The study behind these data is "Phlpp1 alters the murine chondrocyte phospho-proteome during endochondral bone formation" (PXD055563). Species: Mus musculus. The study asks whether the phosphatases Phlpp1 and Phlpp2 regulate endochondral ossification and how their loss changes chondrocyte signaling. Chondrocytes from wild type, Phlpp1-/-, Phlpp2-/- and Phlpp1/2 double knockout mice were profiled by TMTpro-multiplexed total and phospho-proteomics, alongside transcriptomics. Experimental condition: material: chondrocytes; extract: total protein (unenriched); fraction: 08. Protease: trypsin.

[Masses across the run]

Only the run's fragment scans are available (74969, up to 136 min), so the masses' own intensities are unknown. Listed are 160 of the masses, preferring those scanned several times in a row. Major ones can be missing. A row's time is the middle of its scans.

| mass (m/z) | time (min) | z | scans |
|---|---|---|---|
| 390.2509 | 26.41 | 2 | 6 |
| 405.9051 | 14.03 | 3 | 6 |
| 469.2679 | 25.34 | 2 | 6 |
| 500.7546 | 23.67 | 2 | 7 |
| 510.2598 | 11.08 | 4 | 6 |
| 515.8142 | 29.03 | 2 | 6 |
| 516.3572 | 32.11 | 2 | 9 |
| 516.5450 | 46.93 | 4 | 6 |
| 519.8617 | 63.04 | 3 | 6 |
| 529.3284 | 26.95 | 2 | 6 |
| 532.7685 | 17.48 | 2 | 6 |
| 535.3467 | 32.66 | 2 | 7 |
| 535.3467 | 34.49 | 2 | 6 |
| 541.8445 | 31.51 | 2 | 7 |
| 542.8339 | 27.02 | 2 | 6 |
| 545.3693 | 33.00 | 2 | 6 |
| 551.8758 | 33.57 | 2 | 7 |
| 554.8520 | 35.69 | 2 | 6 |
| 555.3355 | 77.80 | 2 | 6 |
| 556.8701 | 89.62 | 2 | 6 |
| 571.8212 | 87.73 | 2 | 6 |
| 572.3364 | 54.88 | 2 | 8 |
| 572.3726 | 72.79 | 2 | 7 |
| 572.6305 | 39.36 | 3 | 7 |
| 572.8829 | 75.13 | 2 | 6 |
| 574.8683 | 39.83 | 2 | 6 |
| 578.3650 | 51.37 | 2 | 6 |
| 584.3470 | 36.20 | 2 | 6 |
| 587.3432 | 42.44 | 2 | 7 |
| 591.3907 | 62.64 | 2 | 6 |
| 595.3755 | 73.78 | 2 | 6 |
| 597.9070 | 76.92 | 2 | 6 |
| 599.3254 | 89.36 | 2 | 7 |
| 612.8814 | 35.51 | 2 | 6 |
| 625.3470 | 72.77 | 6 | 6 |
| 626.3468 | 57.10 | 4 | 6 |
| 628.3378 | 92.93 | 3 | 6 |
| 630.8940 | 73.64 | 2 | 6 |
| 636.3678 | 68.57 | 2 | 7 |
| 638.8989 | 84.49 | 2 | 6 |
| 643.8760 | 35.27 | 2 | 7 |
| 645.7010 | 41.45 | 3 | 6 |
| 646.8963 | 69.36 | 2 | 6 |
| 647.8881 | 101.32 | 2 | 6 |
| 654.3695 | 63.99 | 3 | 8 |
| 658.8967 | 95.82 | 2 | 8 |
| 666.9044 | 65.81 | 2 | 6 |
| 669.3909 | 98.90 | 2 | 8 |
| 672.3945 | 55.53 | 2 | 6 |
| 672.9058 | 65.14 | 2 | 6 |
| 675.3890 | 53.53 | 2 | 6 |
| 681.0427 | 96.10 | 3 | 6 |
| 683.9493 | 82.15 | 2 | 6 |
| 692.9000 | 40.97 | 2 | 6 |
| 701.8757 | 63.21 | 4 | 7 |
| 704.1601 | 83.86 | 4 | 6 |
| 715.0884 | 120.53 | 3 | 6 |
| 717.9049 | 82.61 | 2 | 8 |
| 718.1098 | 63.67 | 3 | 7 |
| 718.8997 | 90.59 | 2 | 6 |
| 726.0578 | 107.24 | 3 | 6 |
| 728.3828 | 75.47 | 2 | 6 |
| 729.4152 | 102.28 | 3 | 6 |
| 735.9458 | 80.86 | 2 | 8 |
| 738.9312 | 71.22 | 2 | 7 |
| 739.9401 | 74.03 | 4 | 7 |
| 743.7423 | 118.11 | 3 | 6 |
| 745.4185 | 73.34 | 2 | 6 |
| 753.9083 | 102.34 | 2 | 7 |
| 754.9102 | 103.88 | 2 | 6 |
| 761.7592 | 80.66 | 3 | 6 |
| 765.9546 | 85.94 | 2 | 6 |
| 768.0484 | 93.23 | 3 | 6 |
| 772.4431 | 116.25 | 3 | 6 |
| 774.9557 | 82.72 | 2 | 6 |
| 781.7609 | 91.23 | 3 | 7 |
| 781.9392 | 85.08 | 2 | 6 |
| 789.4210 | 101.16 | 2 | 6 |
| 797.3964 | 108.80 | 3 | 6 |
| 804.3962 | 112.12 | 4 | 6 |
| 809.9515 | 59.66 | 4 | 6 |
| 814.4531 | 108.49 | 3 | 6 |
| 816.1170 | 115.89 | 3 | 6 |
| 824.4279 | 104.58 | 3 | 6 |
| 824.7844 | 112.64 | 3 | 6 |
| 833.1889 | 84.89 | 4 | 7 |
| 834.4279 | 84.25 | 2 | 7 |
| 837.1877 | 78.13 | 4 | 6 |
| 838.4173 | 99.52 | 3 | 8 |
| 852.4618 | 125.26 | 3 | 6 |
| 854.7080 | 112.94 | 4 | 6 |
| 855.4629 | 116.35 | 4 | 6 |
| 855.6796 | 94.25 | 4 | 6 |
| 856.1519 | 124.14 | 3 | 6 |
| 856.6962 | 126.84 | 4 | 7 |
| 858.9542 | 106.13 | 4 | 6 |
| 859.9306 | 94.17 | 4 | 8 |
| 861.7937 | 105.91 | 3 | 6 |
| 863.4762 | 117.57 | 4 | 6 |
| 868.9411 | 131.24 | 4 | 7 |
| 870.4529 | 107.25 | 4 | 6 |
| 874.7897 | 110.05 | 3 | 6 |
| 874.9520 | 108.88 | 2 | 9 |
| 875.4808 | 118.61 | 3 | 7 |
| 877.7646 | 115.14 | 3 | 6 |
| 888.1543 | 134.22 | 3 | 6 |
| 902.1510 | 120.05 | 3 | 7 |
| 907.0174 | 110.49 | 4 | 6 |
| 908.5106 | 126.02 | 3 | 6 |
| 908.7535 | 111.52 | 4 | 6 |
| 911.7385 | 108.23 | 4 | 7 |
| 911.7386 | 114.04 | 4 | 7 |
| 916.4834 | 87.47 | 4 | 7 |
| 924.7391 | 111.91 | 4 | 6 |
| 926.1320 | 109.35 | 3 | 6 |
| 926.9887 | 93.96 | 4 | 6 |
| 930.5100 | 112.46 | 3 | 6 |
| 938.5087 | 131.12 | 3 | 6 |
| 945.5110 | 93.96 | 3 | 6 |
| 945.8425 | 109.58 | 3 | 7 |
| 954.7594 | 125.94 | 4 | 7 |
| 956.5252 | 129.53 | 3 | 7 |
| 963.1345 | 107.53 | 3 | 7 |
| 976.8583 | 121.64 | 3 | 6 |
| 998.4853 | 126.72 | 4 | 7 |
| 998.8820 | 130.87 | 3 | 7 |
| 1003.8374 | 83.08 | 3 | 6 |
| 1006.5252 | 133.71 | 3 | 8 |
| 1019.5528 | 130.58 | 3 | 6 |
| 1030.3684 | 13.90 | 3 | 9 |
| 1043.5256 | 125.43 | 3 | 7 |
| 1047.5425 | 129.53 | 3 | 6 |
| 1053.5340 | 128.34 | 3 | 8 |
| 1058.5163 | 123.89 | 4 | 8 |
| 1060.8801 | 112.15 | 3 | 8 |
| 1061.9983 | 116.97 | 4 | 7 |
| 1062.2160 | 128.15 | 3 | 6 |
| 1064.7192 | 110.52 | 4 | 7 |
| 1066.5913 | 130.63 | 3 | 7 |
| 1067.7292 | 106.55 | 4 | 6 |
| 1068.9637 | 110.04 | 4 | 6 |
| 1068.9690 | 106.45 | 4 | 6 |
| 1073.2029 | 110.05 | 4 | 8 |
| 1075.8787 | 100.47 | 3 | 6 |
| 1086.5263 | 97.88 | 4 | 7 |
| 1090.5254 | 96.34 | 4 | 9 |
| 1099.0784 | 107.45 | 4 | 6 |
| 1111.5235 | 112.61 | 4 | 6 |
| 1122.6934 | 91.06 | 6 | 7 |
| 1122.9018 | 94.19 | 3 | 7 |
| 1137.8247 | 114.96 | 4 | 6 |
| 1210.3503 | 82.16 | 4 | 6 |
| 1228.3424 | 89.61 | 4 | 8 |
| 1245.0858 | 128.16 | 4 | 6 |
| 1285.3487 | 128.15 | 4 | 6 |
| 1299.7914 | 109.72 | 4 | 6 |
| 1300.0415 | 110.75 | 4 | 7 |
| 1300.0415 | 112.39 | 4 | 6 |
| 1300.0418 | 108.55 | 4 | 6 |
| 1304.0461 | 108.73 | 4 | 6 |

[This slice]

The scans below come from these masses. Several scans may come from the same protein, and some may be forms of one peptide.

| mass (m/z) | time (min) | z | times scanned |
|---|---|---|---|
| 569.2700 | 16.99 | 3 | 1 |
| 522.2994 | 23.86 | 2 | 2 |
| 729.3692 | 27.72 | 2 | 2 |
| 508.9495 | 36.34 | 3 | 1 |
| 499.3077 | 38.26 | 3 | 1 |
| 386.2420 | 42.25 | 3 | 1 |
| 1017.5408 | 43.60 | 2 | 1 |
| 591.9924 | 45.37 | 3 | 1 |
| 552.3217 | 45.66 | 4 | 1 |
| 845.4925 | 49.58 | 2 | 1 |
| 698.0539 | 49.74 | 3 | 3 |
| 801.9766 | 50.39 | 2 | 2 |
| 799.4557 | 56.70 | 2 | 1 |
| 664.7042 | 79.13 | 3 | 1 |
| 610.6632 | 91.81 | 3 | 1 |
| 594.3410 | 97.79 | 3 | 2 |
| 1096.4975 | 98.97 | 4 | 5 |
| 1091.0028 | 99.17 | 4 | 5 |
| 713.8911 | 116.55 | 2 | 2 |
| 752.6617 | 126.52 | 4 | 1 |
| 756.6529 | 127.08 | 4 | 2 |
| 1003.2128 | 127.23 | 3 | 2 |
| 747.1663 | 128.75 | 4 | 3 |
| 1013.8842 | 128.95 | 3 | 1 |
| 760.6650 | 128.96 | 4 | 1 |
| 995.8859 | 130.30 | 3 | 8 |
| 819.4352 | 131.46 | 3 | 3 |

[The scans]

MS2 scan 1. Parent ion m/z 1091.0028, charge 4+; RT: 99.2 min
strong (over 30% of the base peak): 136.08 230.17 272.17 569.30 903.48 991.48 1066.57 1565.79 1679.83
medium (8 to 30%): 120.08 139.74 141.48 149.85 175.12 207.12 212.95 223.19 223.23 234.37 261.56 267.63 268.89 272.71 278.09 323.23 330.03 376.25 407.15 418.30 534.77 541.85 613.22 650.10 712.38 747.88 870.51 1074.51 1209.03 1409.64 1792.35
Ions assigned:
175.12  y1
272.17  y2
991.48  y8
1409.64  y12
376.25  b1
903.48  b6
569.30  b8²⁺
747.88  b11²⁺
1565.79  b12
1679.83  b13
120.08  imm. F
136.08  imm. Y
Likeliest peptide: [TMTpro]-AAQAQEPHIDEANIVDDFQDYNYGTMEPYQTETPR (0.90)
Source protein: a variant or close relative of Collagen alpha-1(XI) chain (Col11a1, Q61245)

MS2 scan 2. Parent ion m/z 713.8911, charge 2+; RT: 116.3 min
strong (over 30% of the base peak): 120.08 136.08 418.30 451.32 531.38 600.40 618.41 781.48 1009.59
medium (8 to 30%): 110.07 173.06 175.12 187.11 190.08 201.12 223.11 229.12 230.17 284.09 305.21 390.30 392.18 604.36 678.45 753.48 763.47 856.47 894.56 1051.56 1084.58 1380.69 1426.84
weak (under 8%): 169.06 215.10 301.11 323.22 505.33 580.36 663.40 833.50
Ions assigned:
190.08  y2
418.30  b1
531.38  b2
618.41  b3
781.48  b4
894.56  b5
1009.59  b6
173.06  y2-NH3
301.11  y3-H2O
600.40  b3-H2O
763.47  b4-H2O
390.30  a1
753.48  a4
187.11  internal-DV-CO
201.12  internal-LS
215.10  internal-DV
229.12  internal-LD
392.18  internal-YLD
136.08  imm. Y
305.21  tag ion
Likeliest peptide: [TMTpro]-LLSYLDVEGN (0.99)
Source protein: Collagen alpha-1(XI) chain (Col11a1, Q61245)

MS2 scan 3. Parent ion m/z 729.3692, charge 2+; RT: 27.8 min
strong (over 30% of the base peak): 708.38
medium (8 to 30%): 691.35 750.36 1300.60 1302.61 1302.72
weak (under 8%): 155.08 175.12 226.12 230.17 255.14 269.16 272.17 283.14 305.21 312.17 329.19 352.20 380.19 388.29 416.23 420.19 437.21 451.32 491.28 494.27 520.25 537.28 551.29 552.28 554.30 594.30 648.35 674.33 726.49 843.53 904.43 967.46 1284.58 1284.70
Ions assigned:
175.12  y1
272.17  y2
329.19  y3
554.30  y5
708.38  y7
967.46  y10
491.28  b2
750.36  b5
904.43  b7
255.14  y2-NH3
312.17  y3-NH3
537.28  y5-NH3
594.30  y6-NH3
691.35  y7-NH3
155.08  internal-PG
226.12  internal-PQ
283.14  internal-GPQ
380.19  internal-PGPQ
437.21  internal-PGPQG
305.21  tag ion
Likeliest peptide: [TMTpro]-GESGDPGPQGPR (0.99)
Source protein: Collagen alpha-1(XI) chain (Col11a1, Q61245)

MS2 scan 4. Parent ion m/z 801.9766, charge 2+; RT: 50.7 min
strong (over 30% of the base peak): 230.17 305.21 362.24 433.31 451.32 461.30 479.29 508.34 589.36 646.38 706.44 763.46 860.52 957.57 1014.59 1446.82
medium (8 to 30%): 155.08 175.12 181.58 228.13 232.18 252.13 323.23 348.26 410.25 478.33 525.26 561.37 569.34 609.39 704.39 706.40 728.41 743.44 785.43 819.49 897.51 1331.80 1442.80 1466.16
Ions assigned:
451.32  y1
508.34  y2
609.39  y3
706.44  y4
763.46  y5
860.52  y6
957.57  y7
479.29  y7²⁺
1014.59  y8
362.24  b1
461.30  b2
589.36  b3
646.38  b4
743.44  b5
897.51  b7
433.31  a2
561.37  a3
155.08  internal-GP
228.13  internal-VQ
252.13  internal-GPP
305.21  tag ion
Likeliest peptide: [TMTpro]-GVQGPPGPTGK[TMTpro] (0.99)
Source protein: Collagen alpha-1(XI) chain (Col11a1, Q61245) (or a close relative)

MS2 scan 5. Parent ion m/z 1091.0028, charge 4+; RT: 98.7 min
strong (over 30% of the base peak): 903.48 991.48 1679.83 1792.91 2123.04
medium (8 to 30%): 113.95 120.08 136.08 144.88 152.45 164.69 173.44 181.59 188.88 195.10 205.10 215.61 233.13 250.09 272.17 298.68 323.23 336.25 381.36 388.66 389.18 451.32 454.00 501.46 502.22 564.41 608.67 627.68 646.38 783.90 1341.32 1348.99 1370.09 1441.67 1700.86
Same precursor as scan 1 and at about the same time. The peaks in common include scan 1's b6, b13, y2 and y8.
Ions assigned:
272.17  y2
991.48  y8
646.38  b4
903.48  b6
1679.83  b13
1792.91  b14
389.18  internal-PYQ
120.08  imm. F
136.08  imm. Y
Likeliest peptide: [TMTpro]-AAQAQEPHIDEANIVDDFQDYNYGTMEPYQTETPR (0.60)
Source protein: a variant or close relative of Collagen alpha-1(XI) chain (Col11a1, Q61245), if the peptide is right

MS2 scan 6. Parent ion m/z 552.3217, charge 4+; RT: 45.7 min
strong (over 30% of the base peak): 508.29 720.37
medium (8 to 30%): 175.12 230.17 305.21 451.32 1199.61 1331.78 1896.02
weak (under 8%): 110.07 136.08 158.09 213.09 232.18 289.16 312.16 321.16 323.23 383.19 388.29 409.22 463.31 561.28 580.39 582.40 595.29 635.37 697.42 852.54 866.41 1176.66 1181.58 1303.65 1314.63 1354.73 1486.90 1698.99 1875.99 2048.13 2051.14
Ions assigned:
175.12  y1
409.22  y3
508.29  y4
720.37  y6
1354.73  y9
852.54  b2
1486.90  b5
1698.99  b7
158.09  y1-NH3
321.16  y2-NH3
213.09  internal-DP
312.16  internal-PDV
383.19  internal-PDVA
635.37  internal-N[Deamidated]SK[TMTpro]
136.08  imm. Y
305.21  tag ion
Likeliest peptide: [TMTpro]-K[TMTpro]N[Deamidated]SK[TMTpro]DPDVAYR (0.99)
Source protein: Collagen alpha-1(XI) chain (Col11a1, Q61245)

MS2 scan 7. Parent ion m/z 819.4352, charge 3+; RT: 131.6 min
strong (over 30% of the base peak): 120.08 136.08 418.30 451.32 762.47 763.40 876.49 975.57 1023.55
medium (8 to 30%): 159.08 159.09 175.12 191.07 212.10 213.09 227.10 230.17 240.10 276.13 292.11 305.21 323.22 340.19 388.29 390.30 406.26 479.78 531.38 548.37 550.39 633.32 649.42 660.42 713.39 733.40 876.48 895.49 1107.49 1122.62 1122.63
Ions assigned:
191.07  y2
292.11  y3
418.30  b1
531.38  b2
660.42  b3
876.49  b5
975.57  b6
1122.63  b7
390.30  a1
120.08  imm. F
305.21  tag ion
Likeliest peptide: [TMTpro]-ILETDVFQGDIQQFLITGD (0.90)
Source protein: Collagen alpha-1(XI) chain (Col11a1, Q61245)

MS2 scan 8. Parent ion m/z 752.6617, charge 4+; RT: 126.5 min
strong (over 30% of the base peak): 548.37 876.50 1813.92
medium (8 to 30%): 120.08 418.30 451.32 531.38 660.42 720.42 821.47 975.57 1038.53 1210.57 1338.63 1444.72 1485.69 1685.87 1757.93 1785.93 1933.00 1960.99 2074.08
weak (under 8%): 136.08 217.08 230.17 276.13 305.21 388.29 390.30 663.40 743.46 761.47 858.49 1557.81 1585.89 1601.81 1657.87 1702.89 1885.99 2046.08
Against scan 7, this peptide measures about 551.33 Da heavier. The peaks in common include that scan's b1, b2, b3, b5 and b6.
Ions assigned:
451.32  y1
548.37  y2
663.40  y3
720.42  y4
821.47  y5
1757.93  y13
1885.99  y14
418.30  b1
531.38  b2
660.42  b3
761.47  b4
876.50  b5
975.57  b6
1444.72  b10
1557.81  b11
1685.87  b12
1813.92  b13
1960.99  b14
2074.08  b15
743.46  b4-H2O
858.49  b5-H2O
390.30  a1
1657.87  a12
1785.93  a13
1933.00  a14
2046.08  a15
217.08  internal-TD
276.13  internal-FQ
120.08  imm. F
305.21  tag ion
Likeliest peptide: [TMTpro]-ILETDVFQGDIQQFLITGDPK[TMTpro] and a sodium ion in place of a proton (+21.982 Da), position not fixed by the fragments (0.90)
Source protein: Collagen alpha-1(XI) chain (Col11a1, Q61245)

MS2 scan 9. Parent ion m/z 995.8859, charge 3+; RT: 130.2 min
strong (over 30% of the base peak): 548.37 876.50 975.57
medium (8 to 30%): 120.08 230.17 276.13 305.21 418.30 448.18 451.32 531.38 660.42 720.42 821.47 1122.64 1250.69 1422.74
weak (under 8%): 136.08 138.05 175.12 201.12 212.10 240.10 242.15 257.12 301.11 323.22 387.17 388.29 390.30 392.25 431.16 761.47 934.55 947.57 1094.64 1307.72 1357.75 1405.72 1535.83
Compared with scan 8, the neutral mass is about 21.98 Da lighter. Shared peaks include that scan's b3, b4, b5, b6, y1, y2, y4 and y5. Shifted by that mass: that scan's b10 to 1422.74, b11 to 1535.83.
Ions assigned:
451.32  y1
548.37  y2
720.42  y4
821.47  y5
934.55  y6
418.30  b1
531.38  b2
660.42  b3
761.47  b4
876.50  b5
975.57  b6
1122.64  b7
1250.69  b8
1307.72  b9
1422.74  b10
1535.83  b11
1405.72  b10-NH3
390.30  a1
947.57  a6
1094.64  a7
242.15  internal-IQ
257.12  internal-QQ
276.13  internal-FQ
301.11  internal-QGD
448.18  internal-FQGD
120.08  imm. F
305.21  tag ion
Likeliest peptide: [TMTpro]-ILETDVFQGDIQQFLITGDPK[TMTpro] (0.99)
Source protein: Collagen alpha-1(XI) chain (Col11a1, Q61245)

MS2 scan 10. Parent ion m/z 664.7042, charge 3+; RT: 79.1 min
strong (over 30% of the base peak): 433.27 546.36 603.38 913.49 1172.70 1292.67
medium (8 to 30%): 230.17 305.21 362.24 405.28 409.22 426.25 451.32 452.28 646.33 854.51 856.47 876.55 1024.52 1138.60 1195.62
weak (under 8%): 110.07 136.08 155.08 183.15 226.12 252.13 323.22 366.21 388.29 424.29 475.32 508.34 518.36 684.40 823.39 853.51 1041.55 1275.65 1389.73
Ions assigned:
426.25  y4
646.33  y6
856.47  y8
913.49  y9
1041.55  y10
1138.60  y11
1195.62  y12
1292.67  y13
1389.73  y14
362.24  b1
433.27  b2
546.36  b3
603.38  b4
854.51  b7
409.22  y4-NH3
1024.52  y10-NH3
1275.65  y13-NH3
405.28  a2
518.36  a3
155.08  internal-GP
226.12  internal-PQ
252.13  internal-GPP
136.08  imm. Y
305.21  tag ion
Likeliest peptide: [TMTpro]-GALGPPGPQGPIGYPGPR (0.99)
Source protein: Collagen alpha-1(XI) chain (Col11a1, Q61245)

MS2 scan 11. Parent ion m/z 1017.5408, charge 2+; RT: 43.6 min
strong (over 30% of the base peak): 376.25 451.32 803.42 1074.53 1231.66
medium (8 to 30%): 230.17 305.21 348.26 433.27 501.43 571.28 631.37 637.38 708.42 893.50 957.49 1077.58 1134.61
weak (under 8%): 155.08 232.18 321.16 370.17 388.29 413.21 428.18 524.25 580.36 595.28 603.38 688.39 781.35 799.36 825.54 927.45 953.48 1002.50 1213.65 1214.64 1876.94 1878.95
Ions assigned:
451.32  y1
580.36  y2
637.38  y3
708.42  y4
893.50  y6
1077.58  y8
1134.61  y9
1231.66  y10
376.25  b1
433.27  b2
631.37  b4
688.39  b5
803.42  b6
957.49  b8
1213.65  y10-H2O
1214.64  y10-NH3
348.26  a1
603.38  a4
155.08  internal-GP
370.17  internal-PSGQ
524.25  internal-PGPSGQ
305.21  tag ion
Likeliest peptide: [TMTpro]-AGPTGDPGPSGQAGEK[TMTpro] (0.99)
Source protein: Collagen alpha-1(XI) chain (Col11a1, Q61245)

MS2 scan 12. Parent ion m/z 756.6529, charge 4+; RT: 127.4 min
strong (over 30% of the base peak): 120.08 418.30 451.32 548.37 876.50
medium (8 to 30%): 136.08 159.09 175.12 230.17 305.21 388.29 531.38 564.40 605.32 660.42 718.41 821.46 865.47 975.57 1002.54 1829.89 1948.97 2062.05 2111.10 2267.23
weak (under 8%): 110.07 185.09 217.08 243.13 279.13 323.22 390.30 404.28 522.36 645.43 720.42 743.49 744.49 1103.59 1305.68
Against scan 9, this peptide measures about 37.95 Da heavier. Shared peaks include scan 9's b1, b2, b3, b5, b6, y1, y2 and y4.
Ions assigned:
451.32  y1
548.37  y2
720.42  y4
418.30  b1
531.38  b2
660.42  b3
876.50  b5
975.57  b6
1829.89  b13
390.30  a1
217.08  internal-TD
243.13  internal-LE
120.08  imm. F
305.21  tag ion
Likeliest peptide: [TMTpro]-ILETDVFQGDIQQFLITGDPK[TMTpro] with a calcium ion in place of two protons (+37.947 Da); the site is not settled (0.90)
Source protein: Collagen alpha-1(XI) chain (Col11a1, Q61245)

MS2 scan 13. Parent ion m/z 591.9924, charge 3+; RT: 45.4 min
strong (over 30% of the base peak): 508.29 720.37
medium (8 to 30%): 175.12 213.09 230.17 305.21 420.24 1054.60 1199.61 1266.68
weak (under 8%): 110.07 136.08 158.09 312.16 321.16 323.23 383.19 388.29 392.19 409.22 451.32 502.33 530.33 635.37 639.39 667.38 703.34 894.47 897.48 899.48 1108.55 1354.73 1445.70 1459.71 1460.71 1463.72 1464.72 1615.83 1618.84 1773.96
Compared with scan 6, this peptide measures about 432.30 Da lighter. Shared peaks include that scan's y1, y3, y4, y6 and y9. Moved by the same mass: that scan's b2 to 420.24 (b1 here), b5 to 1054.60 (b4 here), b7 to 1266.68 (b6 here).
Ions assigned:
175.12  y1
409.22  y3
508.29  y4
720.37  y6
1354.73  y9
420.24  b1
1054.60  b4
1266.68  b6
158.09  y1-NH3
321.16  y2-NH3
392.19  y3-NH3
703.34  y6-NH3
1773.96  parent
213.09  internal-DP
312.16  internal-PDV
383.19  internal-PDVA
635.37  internal-SK[TMTpro]D
136.08  imm. Y
305.21  tag ion
Likeliest peptide: [TMTpro]-N[Deamidated]SK[TMTpro]DPDVAYR (0.99)
Source protein: Collagen alpha-1(XI) chain (Col11a1, Q61245)

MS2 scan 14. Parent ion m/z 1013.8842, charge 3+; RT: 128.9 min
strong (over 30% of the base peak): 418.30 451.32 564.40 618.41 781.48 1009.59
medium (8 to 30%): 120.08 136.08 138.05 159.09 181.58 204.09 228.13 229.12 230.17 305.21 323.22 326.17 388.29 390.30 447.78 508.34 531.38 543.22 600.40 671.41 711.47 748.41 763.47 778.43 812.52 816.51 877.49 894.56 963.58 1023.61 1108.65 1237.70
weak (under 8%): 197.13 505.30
Relative to scan 2, this peptide measures about 1612.86 Da heavier. Recurring here: scan 2's b1, b2, b3, b4, b5 and b6.
Ions assigned:
451.32  y1
564.40  y2
711.47  y3
812.52  y4
418.30  b1
531.38  b2
618.41  b3
781.48  b4
894.56  b5
1009.59  b6
1108.65  b7
1237.70  b8
600.40  b3-H2O
763.47  b4-H2O
390.30  a1
228.13  internal-IN
229.12  internal-LD
120.08  imm. F
136.08  imm. Y
305.21  tag ion
Likeliest peptide: [TMTpro]-LLSYLDVEGNSINM[Oxidation]VQMTFLK[TMTpro] (0.55); or [TMTpro]-LLSYLDVEGNSINMVQM[Oxidation]TFLK[TMTpro] (0.45)
Source protein: Collagen alpha-1(XI) chain (Col11a1, Q61245)

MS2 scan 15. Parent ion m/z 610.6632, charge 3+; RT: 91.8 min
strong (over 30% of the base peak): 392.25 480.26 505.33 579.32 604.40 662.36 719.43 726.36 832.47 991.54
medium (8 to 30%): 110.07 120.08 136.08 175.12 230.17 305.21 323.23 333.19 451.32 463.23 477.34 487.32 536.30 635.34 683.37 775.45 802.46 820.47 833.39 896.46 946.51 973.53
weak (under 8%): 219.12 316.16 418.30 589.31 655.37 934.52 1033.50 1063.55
Ions assigned:
175.12  y1
333.19  y3
480.26  y4
579.32  y5
726.36  y6
896.46  y8
392.25  b1
505.33  b2
604.40  b3
719.43  b4
820.47  b5
934.52  b6
991.54  b7
316.16  y3-NH3
463.23  y4-NH3
662.36  y6-CH4SO
775.45  y7-CH4SO
832.47  y8-CH4SO
946.51  y9-CH4SO
487.32  b2-H2O
802.46  b5-H2O
973.53  b7-H2O
477.34  a2
120.08  imm. F
305.21  tag ion
Likeliest peptide: [TMTpro]-SIVDTNGIM[Oxidation]VFGTR (0.99)
Source protein: Collagen alpha-1(XI) chain (Col11a1, Q61245)

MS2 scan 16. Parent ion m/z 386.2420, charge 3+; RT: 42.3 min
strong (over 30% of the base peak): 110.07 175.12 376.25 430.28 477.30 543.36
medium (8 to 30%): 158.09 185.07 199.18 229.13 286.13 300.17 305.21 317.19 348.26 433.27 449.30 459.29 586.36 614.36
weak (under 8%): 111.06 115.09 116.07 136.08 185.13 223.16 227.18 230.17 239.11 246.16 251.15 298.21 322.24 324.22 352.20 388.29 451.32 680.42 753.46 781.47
Ions assigned:
175.12  y1
246.16  y2
317.19  y3
430.28  y4
543.36  y5
680.42  y6
781.47  y7
376.25  b1
477.30  b2
614.36  b3
158.09  y1-NH3
229.13  y2-NH3
300.17  y3-NH3
459.29  b2-H2O
348.26  a1
449.30  a2
586.36  a3
185.13  internal-IA
199.18  internal-LI-CO
223.16  internal-HL-CO
227.18  internal-LI
239.11  internal-TH
251.15  internal-HL
298.21  internal-LIA
352.20  internal-THL
110.07  imm. H
305.21  tag ion
Likeliest peptide: [TMTpro]-ATHLIAAR (0.99)
Source protein: RNA polymerase II subunit A C-terminal domain phosphatase (Ctdp1, Q7TSG2)

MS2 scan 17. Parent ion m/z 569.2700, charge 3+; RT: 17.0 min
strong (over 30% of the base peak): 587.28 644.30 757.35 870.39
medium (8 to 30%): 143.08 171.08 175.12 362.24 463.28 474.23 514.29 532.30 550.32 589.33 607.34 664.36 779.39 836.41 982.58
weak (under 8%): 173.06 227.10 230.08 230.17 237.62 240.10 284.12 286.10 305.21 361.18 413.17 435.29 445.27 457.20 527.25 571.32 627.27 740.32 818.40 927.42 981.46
Ions assigned:
175.12  y1
361.18  y3
474.23  y4
237.62  y4²⁺
587.28  y5
644.30  y6
757.35  y7
870.39  y8
927.42  y9
362.24  b1
463.28  b2
550.32  b3
607.34  b4
664.36  b5
779.39  b6
836.41  b7
457.20  y4-NH3
627.27  y6-NH3
740.32  y7-NH3
445.27  b2-H2O
532.30  b3-H2O
589.33  b4-H2O
818.40  b7-H2O
435.29  a2
143.08  internal-GP[Oxidation]-CO
171.08  internal-GP[Oxidation]
173.06  internal-GD
227.10  internal-P[Oxidation]P[Oxidation]
230.08  internal-GGD
284.12  internal-GP[Oxidation]P[Oxidation]
413.17  internal-P[Oxidation]P[Oxidation]GE
305.21  tag ion
Likeliest peptide: [TMTpro]-GTSGGDGP[Oxidation]P[Oxidation]GP[Oxidation]P[Oxidation]GER (0.90)
Source protein: Collagen alpha-1(XI) chain (Col11a1, Q61245)

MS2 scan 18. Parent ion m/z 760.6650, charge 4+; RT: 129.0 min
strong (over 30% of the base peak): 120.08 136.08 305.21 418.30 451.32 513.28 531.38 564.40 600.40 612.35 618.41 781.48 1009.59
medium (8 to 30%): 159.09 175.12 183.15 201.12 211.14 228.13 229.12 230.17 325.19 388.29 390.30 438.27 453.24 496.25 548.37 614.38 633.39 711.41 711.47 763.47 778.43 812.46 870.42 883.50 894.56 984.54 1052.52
Against scan 2, this peptide measures about 1612.86 Da heavier. The peaks in common include that scan's b1, b2, b3, b4, b5 and b6.
Ions assigned:
451.32  y1
564.40  y2
711.47  y3
418.30  b1
531.38  b2
618.41  b3
781.48  b4
894.56  b5
1009.59  b6
600.40  b3-H2O
763.47  b4-H2O
390.30  a1
201.12  internal-LS
228.13  internal-IN
229.12  internal-LD
120.08  imm. F
136.08  imm. Y
305.21  tag ion
Likeliest peptide: [TMTpro]-LLSYLDVEGNSINMVQM[Oxidation]TFLK[TMTpro] (0.65); or [TMTpro]-LLSYLDVEGNSINM[Oxidation]VQMTFLK[TMTpro] (0.20)
Source protein: Collagen alpha-1(XI) chain (Col11a1, Q61245)

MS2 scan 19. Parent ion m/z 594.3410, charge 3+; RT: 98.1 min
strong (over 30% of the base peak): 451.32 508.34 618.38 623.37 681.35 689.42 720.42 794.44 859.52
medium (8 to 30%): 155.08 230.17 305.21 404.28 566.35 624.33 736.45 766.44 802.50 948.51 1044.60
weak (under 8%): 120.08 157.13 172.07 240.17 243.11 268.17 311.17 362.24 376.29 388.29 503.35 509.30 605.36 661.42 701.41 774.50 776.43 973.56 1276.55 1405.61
Ions assigned:
451.32  y1
566.35  y2
623.37  y3
720.42  y4
362.24  b1
509.30  b2
624.33  b3
681.35  b4
794.44  b5
948.51  b7
605.36  y3-H2O
776.43  b5-H2O
766.44  a5
155.08  internal-PG
268.17  internal-GLP
120.08  imm. F
305.21  tag ion
Likeliest peptide: [TMTpro]-GFDGLPGLPGDK[TMTpro] (0.99)
Source protein: Collagen alpha-1(XI) chain (Col11a1, Q61245)
Probable second peptide in the scan: [TMTpro]-VVDALGNAIDGK[TMTpro]/3 at m/z 594.02, with b2 503.35, y2 508.34, b3 618.38, b4 689.42, y4 736.45, b5 802.50, b6 859.52, b7 973.56, b8 1044.60

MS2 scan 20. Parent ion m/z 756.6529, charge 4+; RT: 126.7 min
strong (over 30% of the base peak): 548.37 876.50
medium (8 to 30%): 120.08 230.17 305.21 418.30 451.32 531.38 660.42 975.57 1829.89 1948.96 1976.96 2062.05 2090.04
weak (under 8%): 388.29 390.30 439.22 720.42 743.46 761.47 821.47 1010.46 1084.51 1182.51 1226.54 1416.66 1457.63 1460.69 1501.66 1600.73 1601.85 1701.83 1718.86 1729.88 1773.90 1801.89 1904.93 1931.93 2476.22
The same precursor as scan 12. Shared peaks include scan 12's b2, b3, b5, b6, b13, y1, y2 and y4.
Ions assigned:
451.32  y1
548.37  y2
720.42  y4
821.47  y5
1773.90  y13
418.30  b1
531.38  b2
660.42  b3
761.47  b4
876.50  b5
975.57  b6
1460.69  b10
1701.83  b12
1829.89  b13
1976.96  b14
2090.04  b15
2476.22  b19
743.46  b4-H2O
390.30  a1
1801.89  a13
1948.96  a14
2062.05  a15
120.08  imm. F
305.21  tag ion
Likeliest peptide: [TMTpro]-ILETDVFQGDIQQFLITGDPK[TMTpro] with a calcium ion in place of two protons (+37.947 Da); the site is not settled (0.90)
Source protein: Collagen alpha-1(XI) chain (Col11a1, Q61245)

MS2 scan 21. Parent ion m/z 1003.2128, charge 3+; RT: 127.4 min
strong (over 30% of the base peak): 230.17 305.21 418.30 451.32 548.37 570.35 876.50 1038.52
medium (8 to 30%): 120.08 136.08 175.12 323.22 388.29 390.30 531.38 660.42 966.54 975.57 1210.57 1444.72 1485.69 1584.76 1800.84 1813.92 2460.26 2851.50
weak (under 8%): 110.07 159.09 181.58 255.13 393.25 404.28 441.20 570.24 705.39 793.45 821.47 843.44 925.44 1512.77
The same neutral mass as scan 8, in a different charge state. The peaks in common include that scan's b3, b5, b6, b10, b13, y1, y2 and y5.
Ions assigned:
451.32  y1
548.37  y2
821.47  y5
418.30  b1
531.38  b2
660.42  b3
876.50  b5
975.57  b6
1444.72  b10
1813.92  b13
2460.26  b19
390.30  a1
120.08  imm. F
305.21  tag ion
Likeliest peptide: [TMTpro]-ILETDVFQGDIQQFLITGDPK[TMTpro] with a sodium ion in place of a proton (+21.982 Da); the site is not settled (0.90)
Source protein: Collagen alpha-1(XI) chain (Col11a1, Q61245)

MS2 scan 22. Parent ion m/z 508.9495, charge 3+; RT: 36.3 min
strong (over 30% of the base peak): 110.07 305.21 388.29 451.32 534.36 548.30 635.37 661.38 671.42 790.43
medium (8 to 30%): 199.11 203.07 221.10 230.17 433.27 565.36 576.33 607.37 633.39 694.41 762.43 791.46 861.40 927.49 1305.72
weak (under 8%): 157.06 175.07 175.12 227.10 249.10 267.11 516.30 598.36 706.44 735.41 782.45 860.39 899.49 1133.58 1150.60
Ions assigned:
451.32  y1
598.36  y2
735.41  y3
433.27  b1
548.30  b2
661.38  b3
790.43  b4
927.49  b5
534.36  y2-CH4SO
671.42  y3-CH4SO
633.39  a3
762.43  a4
899.49  a5
249.10  internal-EH-H2O
267.11  internal-EH
110.07  imm. H
305.21  tag ion
Likeliest peptide: [TMTpro]-QDIEHM[Oxidation]K[TMTpro] (0.99)
Source protein: Collagen alpha-1(XI) chain (Col11a1, Q61245)

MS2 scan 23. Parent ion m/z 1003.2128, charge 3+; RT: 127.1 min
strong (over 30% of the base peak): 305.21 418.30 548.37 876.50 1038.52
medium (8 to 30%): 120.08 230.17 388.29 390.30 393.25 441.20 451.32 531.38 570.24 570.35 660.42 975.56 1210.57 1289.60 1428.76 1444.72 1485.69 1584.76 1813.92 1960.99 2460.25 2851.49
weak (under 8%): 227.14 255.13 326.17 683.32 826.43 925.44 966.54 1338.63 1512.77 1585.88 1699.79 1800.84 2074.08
Same precursor as scan 21 and at about the same time. Shared peaks include scan 21's b3, b5, b6, b10, b13, b19, y1 and y2.
Ions assigned:
451.32  y1
548.37  y2
418.30  b1
531.38  b2
660.42  b3
876.50  b5
975.56  b6
1444.72  b10
1813.92  b13
1960.99  b14
2074.08  b15
2460.25  b19
390.30  a1
120.08  imm. F
305.21  tag ion
Likeliest peptide: [TMTpro]-ILETDVFQGDIQQFLITGDPK[TMTpro] plus a sodium ion in place of a proton (+21.982 Da), site not determined (0.90)
Source protein: Collagen alpha-1(XI) chain (Col11a1, Q61245)

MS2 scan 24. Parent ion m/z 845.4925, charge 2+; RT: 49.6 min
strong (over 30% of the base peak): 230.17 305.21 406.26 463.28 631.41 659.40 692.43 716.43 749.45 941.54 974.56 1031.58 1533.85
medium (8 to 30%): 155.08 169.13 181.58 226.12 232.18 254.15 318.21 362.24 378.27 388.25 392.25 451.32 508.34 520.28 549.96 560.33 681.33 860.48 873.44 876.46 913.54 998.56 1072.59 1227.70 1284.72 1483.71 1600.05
Ions assigned:
451.32  y1
508.34  y2
692.43  y4
749.45  y5
974.56  y7
1031.58  y8
1227.70  y10
1284.72  y11
406.26  b1
463.28  b2
560.33  b3
659.40  b4
716.43  b5
941.54  b7
998.56  b8
860.48  y6-NH3
378.27  a1
631.41  a4
913.54  a7
155.08  internal-GP
226.12  internal-PQ
254.15  internal-GPV
305.21  tag ion
Likeliest peptide: [TMTpro]-TGPVGPQGPSGK[TMTpro] (0.99)
Source protein: Collagen alpha-1(XI) chain (Col11a1, Q61245)

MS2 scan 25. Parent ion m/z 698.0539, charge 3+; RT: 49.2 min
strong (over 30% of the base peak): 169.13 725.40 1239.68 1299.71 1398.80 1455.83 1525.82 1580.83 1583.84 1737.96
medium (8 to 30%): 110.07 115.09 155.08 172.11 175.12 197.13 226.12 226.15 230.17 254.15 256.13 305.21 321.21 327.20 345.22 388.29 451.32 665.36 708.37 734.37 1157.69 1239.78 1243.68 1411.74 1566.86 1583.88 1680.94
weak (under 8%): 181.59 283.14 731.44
Ions assigned:
175.12  y1
345.22  y3
725.40  y7
1157.69  y8
1398.80  y11
1455.83  y12
1583.88  y13
1680.94  y14
1737.96  y15
256.13  b3
708.37  y7-NH3
1566.86  y13-NH3
155.08  internal-GP
169.13  internal-PV-CO
197.13  internal-PV
226.12  internal-PQ
254.15  internal-GPV
283.14  internal-GPQ
305.21  tag ion
Likeliest peptide: TGPVGPQGPSGK[TMTpro]PGPEGLR (0.99)
Source protein: Collagen alpha-1(XI) chain (Col11a1, Q61245)

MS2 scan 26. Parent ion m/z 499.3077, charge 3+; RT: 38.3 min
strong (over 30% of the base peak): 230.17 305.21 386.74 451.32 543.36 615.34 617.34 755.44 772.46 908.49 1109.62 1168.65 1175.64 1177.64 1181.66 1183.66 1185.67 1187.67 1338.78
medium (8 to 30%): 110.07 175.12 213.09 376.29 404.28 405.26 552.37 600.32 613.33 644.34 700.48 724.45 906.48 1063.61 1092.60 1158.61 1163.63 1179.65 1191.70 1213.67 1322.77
Ions assigned:
451.32  y1
552.37  y2
724.45  y4
404.28  b1
772.46  b4
386.74  b4²⁺
543.36  b2-NH3
755.44  b4-NH3
376.29  a1
305.21  tag ion
Likeliest peptide: [TMTpro]-VRPDATTK[TMTpro] (0.99)
Source protein: Nucleolar transcription factor 1 (Ubtf, P25976)

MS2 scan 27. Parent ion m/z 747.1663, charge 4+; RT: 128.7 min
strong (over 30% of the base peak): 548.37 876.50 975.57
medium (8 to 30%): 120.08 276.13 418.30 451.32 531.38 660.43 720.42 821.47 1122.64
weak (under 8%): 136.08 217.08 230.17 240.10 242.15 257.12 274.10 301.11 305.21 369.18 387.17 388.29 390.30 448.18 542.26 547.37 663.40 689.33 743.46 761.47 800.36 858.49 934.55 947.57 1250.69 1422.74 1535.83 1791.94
Same neutral mass as scan 9, at another charge. Recurring here: that scan's b8, b10, b11, y1, y2, y4, y5 and y6.
Ions assigned:
451.32  y1
548.37  y2
663.40  y3
720.42  y4
821.47  y5
934.55  y6
418.30  b1
531.38  b2
660.43  b3
761.47  b4
876.50  b5
975.57  b6
1122.64  b7
1250.69  b8
1422.74  b10
1535.83  b11
1791.94  b13
743.46  b4-H2O
858.49  b5-H2O
390.30  a1
947.57  a6
217.08  internal-TD
242.15  internal-IQ
257.12  internal-QQ
274.10  internal-TGD
276.13  internal-FQ
301.11  internal-QGD
448.18  internal-FQGD
120.08  imm. F
305.21  tag ion
Likeliest peptide: [TMTpro]-ILETDVFQGDIQQFLITGDPK[TMTpro] (0.99)
Source protein: Collagen alpha-1(XI) chain (Col11a1, Q61245)

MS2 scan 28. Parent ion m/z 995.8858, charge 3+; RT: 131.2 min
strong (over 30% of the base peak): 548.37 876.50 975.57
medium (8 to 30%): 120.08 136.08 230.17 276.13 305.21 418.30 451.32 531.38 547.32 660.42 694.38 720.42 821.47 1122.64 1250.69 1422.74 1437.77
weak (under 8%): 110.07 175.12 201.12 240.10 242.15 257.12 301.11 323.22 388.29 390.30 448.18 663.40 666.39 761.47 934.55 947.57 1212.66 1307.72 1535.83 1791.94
The same precursor as scan 9. The peaks in common include scan 9's b9, b10, b11, y1, y2, y4, y5 and y6.
Ions assigned:
451.32  y1
548.37  y2
663.40  y3
720.42  y4
821.47  y5
934.55  y6
418.30  b1
531.38  b2
660.42  b3
761.47  b4
876.50  b5
975.57  b6
1122.64  b7
1250.69  b8
1307.72  b9
1422.74  b10
1535.83  b11
1791.94  b13
390.30  a1
947.57  a6
242.15  internal-IQ
257.12  internal-QQ
276.13  internal-FQ
301.11  internal-QGD
448.18  internal-FQGD
120.08  imm. F
305.21  tag ion
Likeliest peptide: [TMTpro]-ILETDVFQGDIQQFLITGDPK[TMTpro] (0.99)
Source protein: Collagen alpha-1(XI) chain (Col11a1, Q61245)

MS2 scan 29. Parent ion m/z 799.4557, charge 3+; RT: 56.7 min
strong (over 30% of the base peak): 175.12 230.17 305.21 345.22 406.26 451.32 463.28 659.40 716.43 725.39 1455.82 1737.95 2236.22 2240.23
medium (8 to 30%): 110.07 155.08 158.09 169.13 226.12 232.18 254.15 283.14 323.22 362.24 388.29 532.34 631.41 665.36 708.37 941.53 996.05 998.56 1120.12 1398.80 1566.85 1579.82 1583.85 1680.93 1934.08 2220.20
Relative to scan 25, the neutral mass is about 304.21 Da heavier. Recurring here: scan 25's y1, y3, y7, y11, y12, y14 and y15.
Ions assigned:
175.12  y1
345.22  y3
725.39  y7
1398.80  y11
1455.82  y12
1680.93  y14
1737.95  y15
1934.08  y17
996.05  y18²⁺
406.26  b1
463.28  b2
659.40  b4
716.43  b5
941.53  b7
998.56  b8
158.09  y1-NH3
708.37  y7-NH3
1566.85  y13-NH3
532.34  a3
631.41  a4
155.08  internal-GP
226.12  internal-PQ
283.14  internal-GPQ
305.21  tag ion
Likeliest peptide: [TMTpro]-TGPVGPQGPSGK[TMTpro]PGPEGLR (0.99)
Source protein: Collagen alpha-1(XI) chain (Col11a1, Q61245)

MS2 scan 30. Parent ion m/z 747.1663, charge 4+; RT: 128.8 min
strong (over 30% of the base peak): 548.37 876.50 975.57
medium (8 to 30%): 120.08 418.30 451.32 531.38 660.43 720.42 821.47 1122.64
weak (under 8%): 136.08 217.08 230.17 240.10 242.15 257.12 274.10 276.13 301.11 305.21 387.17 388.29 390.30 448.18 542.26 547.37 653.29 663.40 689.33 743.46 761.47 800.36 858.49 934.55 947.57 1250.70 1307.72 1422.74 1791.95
Same precursor as scan 27 and at about the same time. Shared peaks include scan 27's b10, b13, y1, y2, y3, y4, y5 and y6.
Ions assigned:
451.32  y1
548.37  y2
663.40  y3
720.42  y4
821.47  y5
934.55  y6
418.30  b1
531.38  b2
660.43  b3
761.47  b4
876.50  b5
975.57  b6
1122.64  b7
1250.70  b8
1307.72  b9
1422.74  b10
1791.95  b13
743.46  b4-H2O
858.49  b5-H2O
390.30  a1
947.57  a6
217.08  internal-TD
242.15  internal-IQ
257.12  internal-QQ
274.10  internal-TGD
276.13  internal-FQ
301.11  internal-QGD
448.18  internal-FQGD
120.08  imm. F
305.21  tag ion
Likeliest peptide: [TMTpro]-ILETDVFQGDIQQFLITGDPK[TMTpro] (0.99)
Source protein: Collagen alpha-1(XI) chain (Col11a1, Q61245)

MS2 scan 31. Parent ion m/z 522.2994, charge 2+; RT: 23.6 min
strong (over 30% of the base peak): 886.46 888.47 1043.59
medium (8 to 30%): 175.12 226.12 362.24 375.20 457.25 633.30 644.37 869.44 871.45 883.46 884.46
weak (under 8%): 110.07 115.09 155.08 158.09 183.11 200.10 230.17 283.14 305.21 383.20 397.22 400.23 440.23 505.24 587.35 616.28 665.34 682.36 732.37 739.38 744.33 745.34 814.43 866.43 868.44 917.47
Ions assigned:
175.12  y1
400.23  y4
457.25  y5
682.36  y7
362.24  b1
587.35  b3
644.37  b4
158.09  y1-NH3
383.20  y4-NH3
440.23  y5-NH3
665.34  y7-NH3
1043.59  parent
226.12  internal-GPA
283.14  internal-PQG
305.21  tag ion
Likeliest peptide: [TMTpro]-GPQGPAGR (0.98)
Source protein: Collagen alpha-1(XI) chain (Col11a1, Q61245) (or a close relative)

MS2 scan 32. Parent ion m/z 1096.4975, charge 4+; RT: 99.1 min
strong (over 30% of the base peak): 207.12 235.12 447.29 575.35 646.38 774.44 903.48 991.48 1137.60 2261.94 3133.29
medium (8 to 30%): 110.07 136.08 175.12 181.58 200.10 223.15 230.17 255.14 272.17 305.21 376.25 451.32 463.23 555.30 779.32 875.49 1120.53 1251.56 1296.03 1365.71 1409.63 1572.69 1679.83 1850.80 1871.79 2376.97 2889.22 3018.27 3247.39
Compared with scan 1, this peptide measures about 21.98 Da heavier. Recurring here: that scan's b1, b6, b13, y1, y2, y8 and y12.
Ions assigned:
175.12  y1
272.17  y2
991.48  y8
1120.53  y9
1251.56  y10
1409.63  y12
1572.69  y13
2261.94  y18
2376.97  y19
1296.03  y21²⁺
2889.22  y24
3018.27  y25
3133.29  y26
376.25  b1
447.29  b2
575.35  b3
646.38  b4
774.44  b5
903.48  b6
1137.60  b8
1365.71  b10
1679.83  b13
255.14  y2-NH3
875.49  a6
200.10  internal-AQ
207.12  internal-PH-CO
235.12  internal-PH
463.23  internal-PHID
110.07  imm. H
136.08  imm. Y
305.21  tag ion
Likeliest peptide: [TMTpro]-AAQAQEPHIDEANIVDDFQDYNYGTMEPYQTETPR and a sodium ion in place of a proton (+21.982 Da), position not fixed by the fragments (0.90)
Source protein: a variant or close relative of Collagen alpha-1(XI) chain (Col11a1, Q61245)

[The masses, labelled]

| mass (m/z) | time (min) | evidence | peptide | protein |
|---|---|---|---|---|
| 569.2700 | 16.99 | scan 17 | [TMTpro]-GTSGGDGP[Oxidation]P[Oxidation]GP[Oxidation]P[Oxidation]GER | Col11a1 |
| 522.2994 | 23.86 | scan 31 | [TMTpro]-GPQGPAGR | Col11a1 (or a close relative) |
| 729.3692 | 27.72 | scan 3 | [TMTpro]-GESGDPGPQGPR | Col11a1 |
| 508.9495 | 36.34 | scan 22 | [TMTpro]-QDIEHM[Oxidation]K[TMTpro] | Col11a1 |
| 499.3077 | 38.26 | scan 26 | [TMTpro]-VRPDATTK[TMTpro] | Ubtf |
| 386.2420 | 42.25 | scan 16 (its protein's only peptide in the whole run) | [TMTpro]-ATHLIAAR | Ctdp1 (rests on one peptide) |
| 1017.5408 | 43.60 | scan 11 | [TMTpro]-AGPTGDPGPSGQAGEK[TMTpro] | Col11a1 |
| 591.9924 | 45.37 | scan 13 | [TMTpro]-N[Deamidated]SK[TMTpro]DPDVAYR | Col11a1 |
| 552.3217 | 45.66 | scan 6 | [TMTpro]-K[TMTpro]N[Deamidated]SK[TMTpro]DPDVAYR | Col11a1 |
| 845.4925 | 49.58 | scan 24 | [TMTpro]-TGPVGPQGPSGK[TMTpro] | Col11a1 |
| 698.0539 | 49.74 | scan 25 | TGPVGPQGPSGK[TMTpro]PGPEGLR | Col11a1 |
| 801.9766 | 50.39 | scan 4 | [TMTpro]-GVQGPPGPTGK[TMTpro] | Col11a1 (or a close relative) |
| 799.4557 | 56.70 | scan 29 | [TMTpro]-TGPVGPQGPSGK[TMTpro]PGPEGLR | Col11a1 |
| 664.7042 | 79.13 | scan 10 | [TMTpro]-GALGPPGPQGPIGYPGPR | Col11a1 |
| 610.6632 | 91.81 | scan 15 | [TMTpro]-SIVDTNGIM[Oxidation]VFGTR | Col11a1 |
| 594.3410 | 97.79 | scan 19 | [TMTpro]-GFDGLPGLPGDK[TMTpro] | Col11a1 |
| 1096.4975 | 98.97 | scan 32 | [TMTpro]-AAQAQEPHIDEANIVDDFQDYNYGTMEPYQTETPR with a sodium ion in place of a proton (+21.982 Da); the site is not settled | a variant or close relative of Col11a1 |
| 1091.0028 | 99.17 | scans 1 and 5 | [TMTpro]-AAQAQEPHIDEANIVDDFQDYNYGTMEPYQTETPR | a variant or close relative of Col11a1 |
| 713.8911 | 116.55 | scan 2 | [TMTpro]-LLSYLDVEGN | Col11a1 |
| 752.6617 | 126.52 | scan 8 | [TMTpro]-ILETDVFQGDIQQFLITGDPK[TMTpro], carrying a sodium ion in place of a proton (+21.982 Da) at an undetermined site | Col11a1 |
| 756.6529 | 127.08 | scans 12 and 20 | [TMTpro]-ILETDVFQGDIQQFLITGDPK[TMTpro] + a calcium ion in place of two protons (+37.947 Da) (site open) | Col11a1 |
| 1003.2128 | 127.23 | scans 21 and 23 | [TMTpro]-ILETDVFQGDIQQFLITGDPK[TMTpro] with a sodium ion in place of a proton (+21.982 Da); the site is not settled | Col11a1 |
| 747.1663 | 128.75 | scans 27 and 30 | [TMTpro]-ILETDVFQGDIQQFLITGDPK[TMTpro] | Col11a1 |
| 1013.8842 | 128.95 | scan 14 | [TMTpro]-LLSYLDVEGNSINM[Oxidation]VQMTFLK[TMTpro] (site uncertain) | Col11a1 |
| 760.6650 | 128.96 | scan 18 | [TMTpro]-LLSYLDVEGNSINMVQM[Oxidation]TFLK[TMTpro] (site uncertain) | Col11a1 |
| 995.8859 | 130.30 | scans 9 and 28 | [TMTpro]-ILETDVFQGDIQQFLITGDPK[TMTpro] | Col11a1 |
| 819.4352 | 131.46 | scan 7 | [TMTpro]-ILETDVFQGDIQQFLITGD | Col11a1 |

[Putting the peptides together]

- Scans 1, 2, 3, 4, 6, 7, 8, 9, 10, 11, 12, 13, 14, 15, 17, 18, 19, 20, 21, 22, 23, 24, 25, 27, 28, 29, 30, 31 and 32: 18 peptides of Collagen alpha-1(XI) chain (Col11a1, Q61245) or of its close relatives. Scan 5 may belong here too.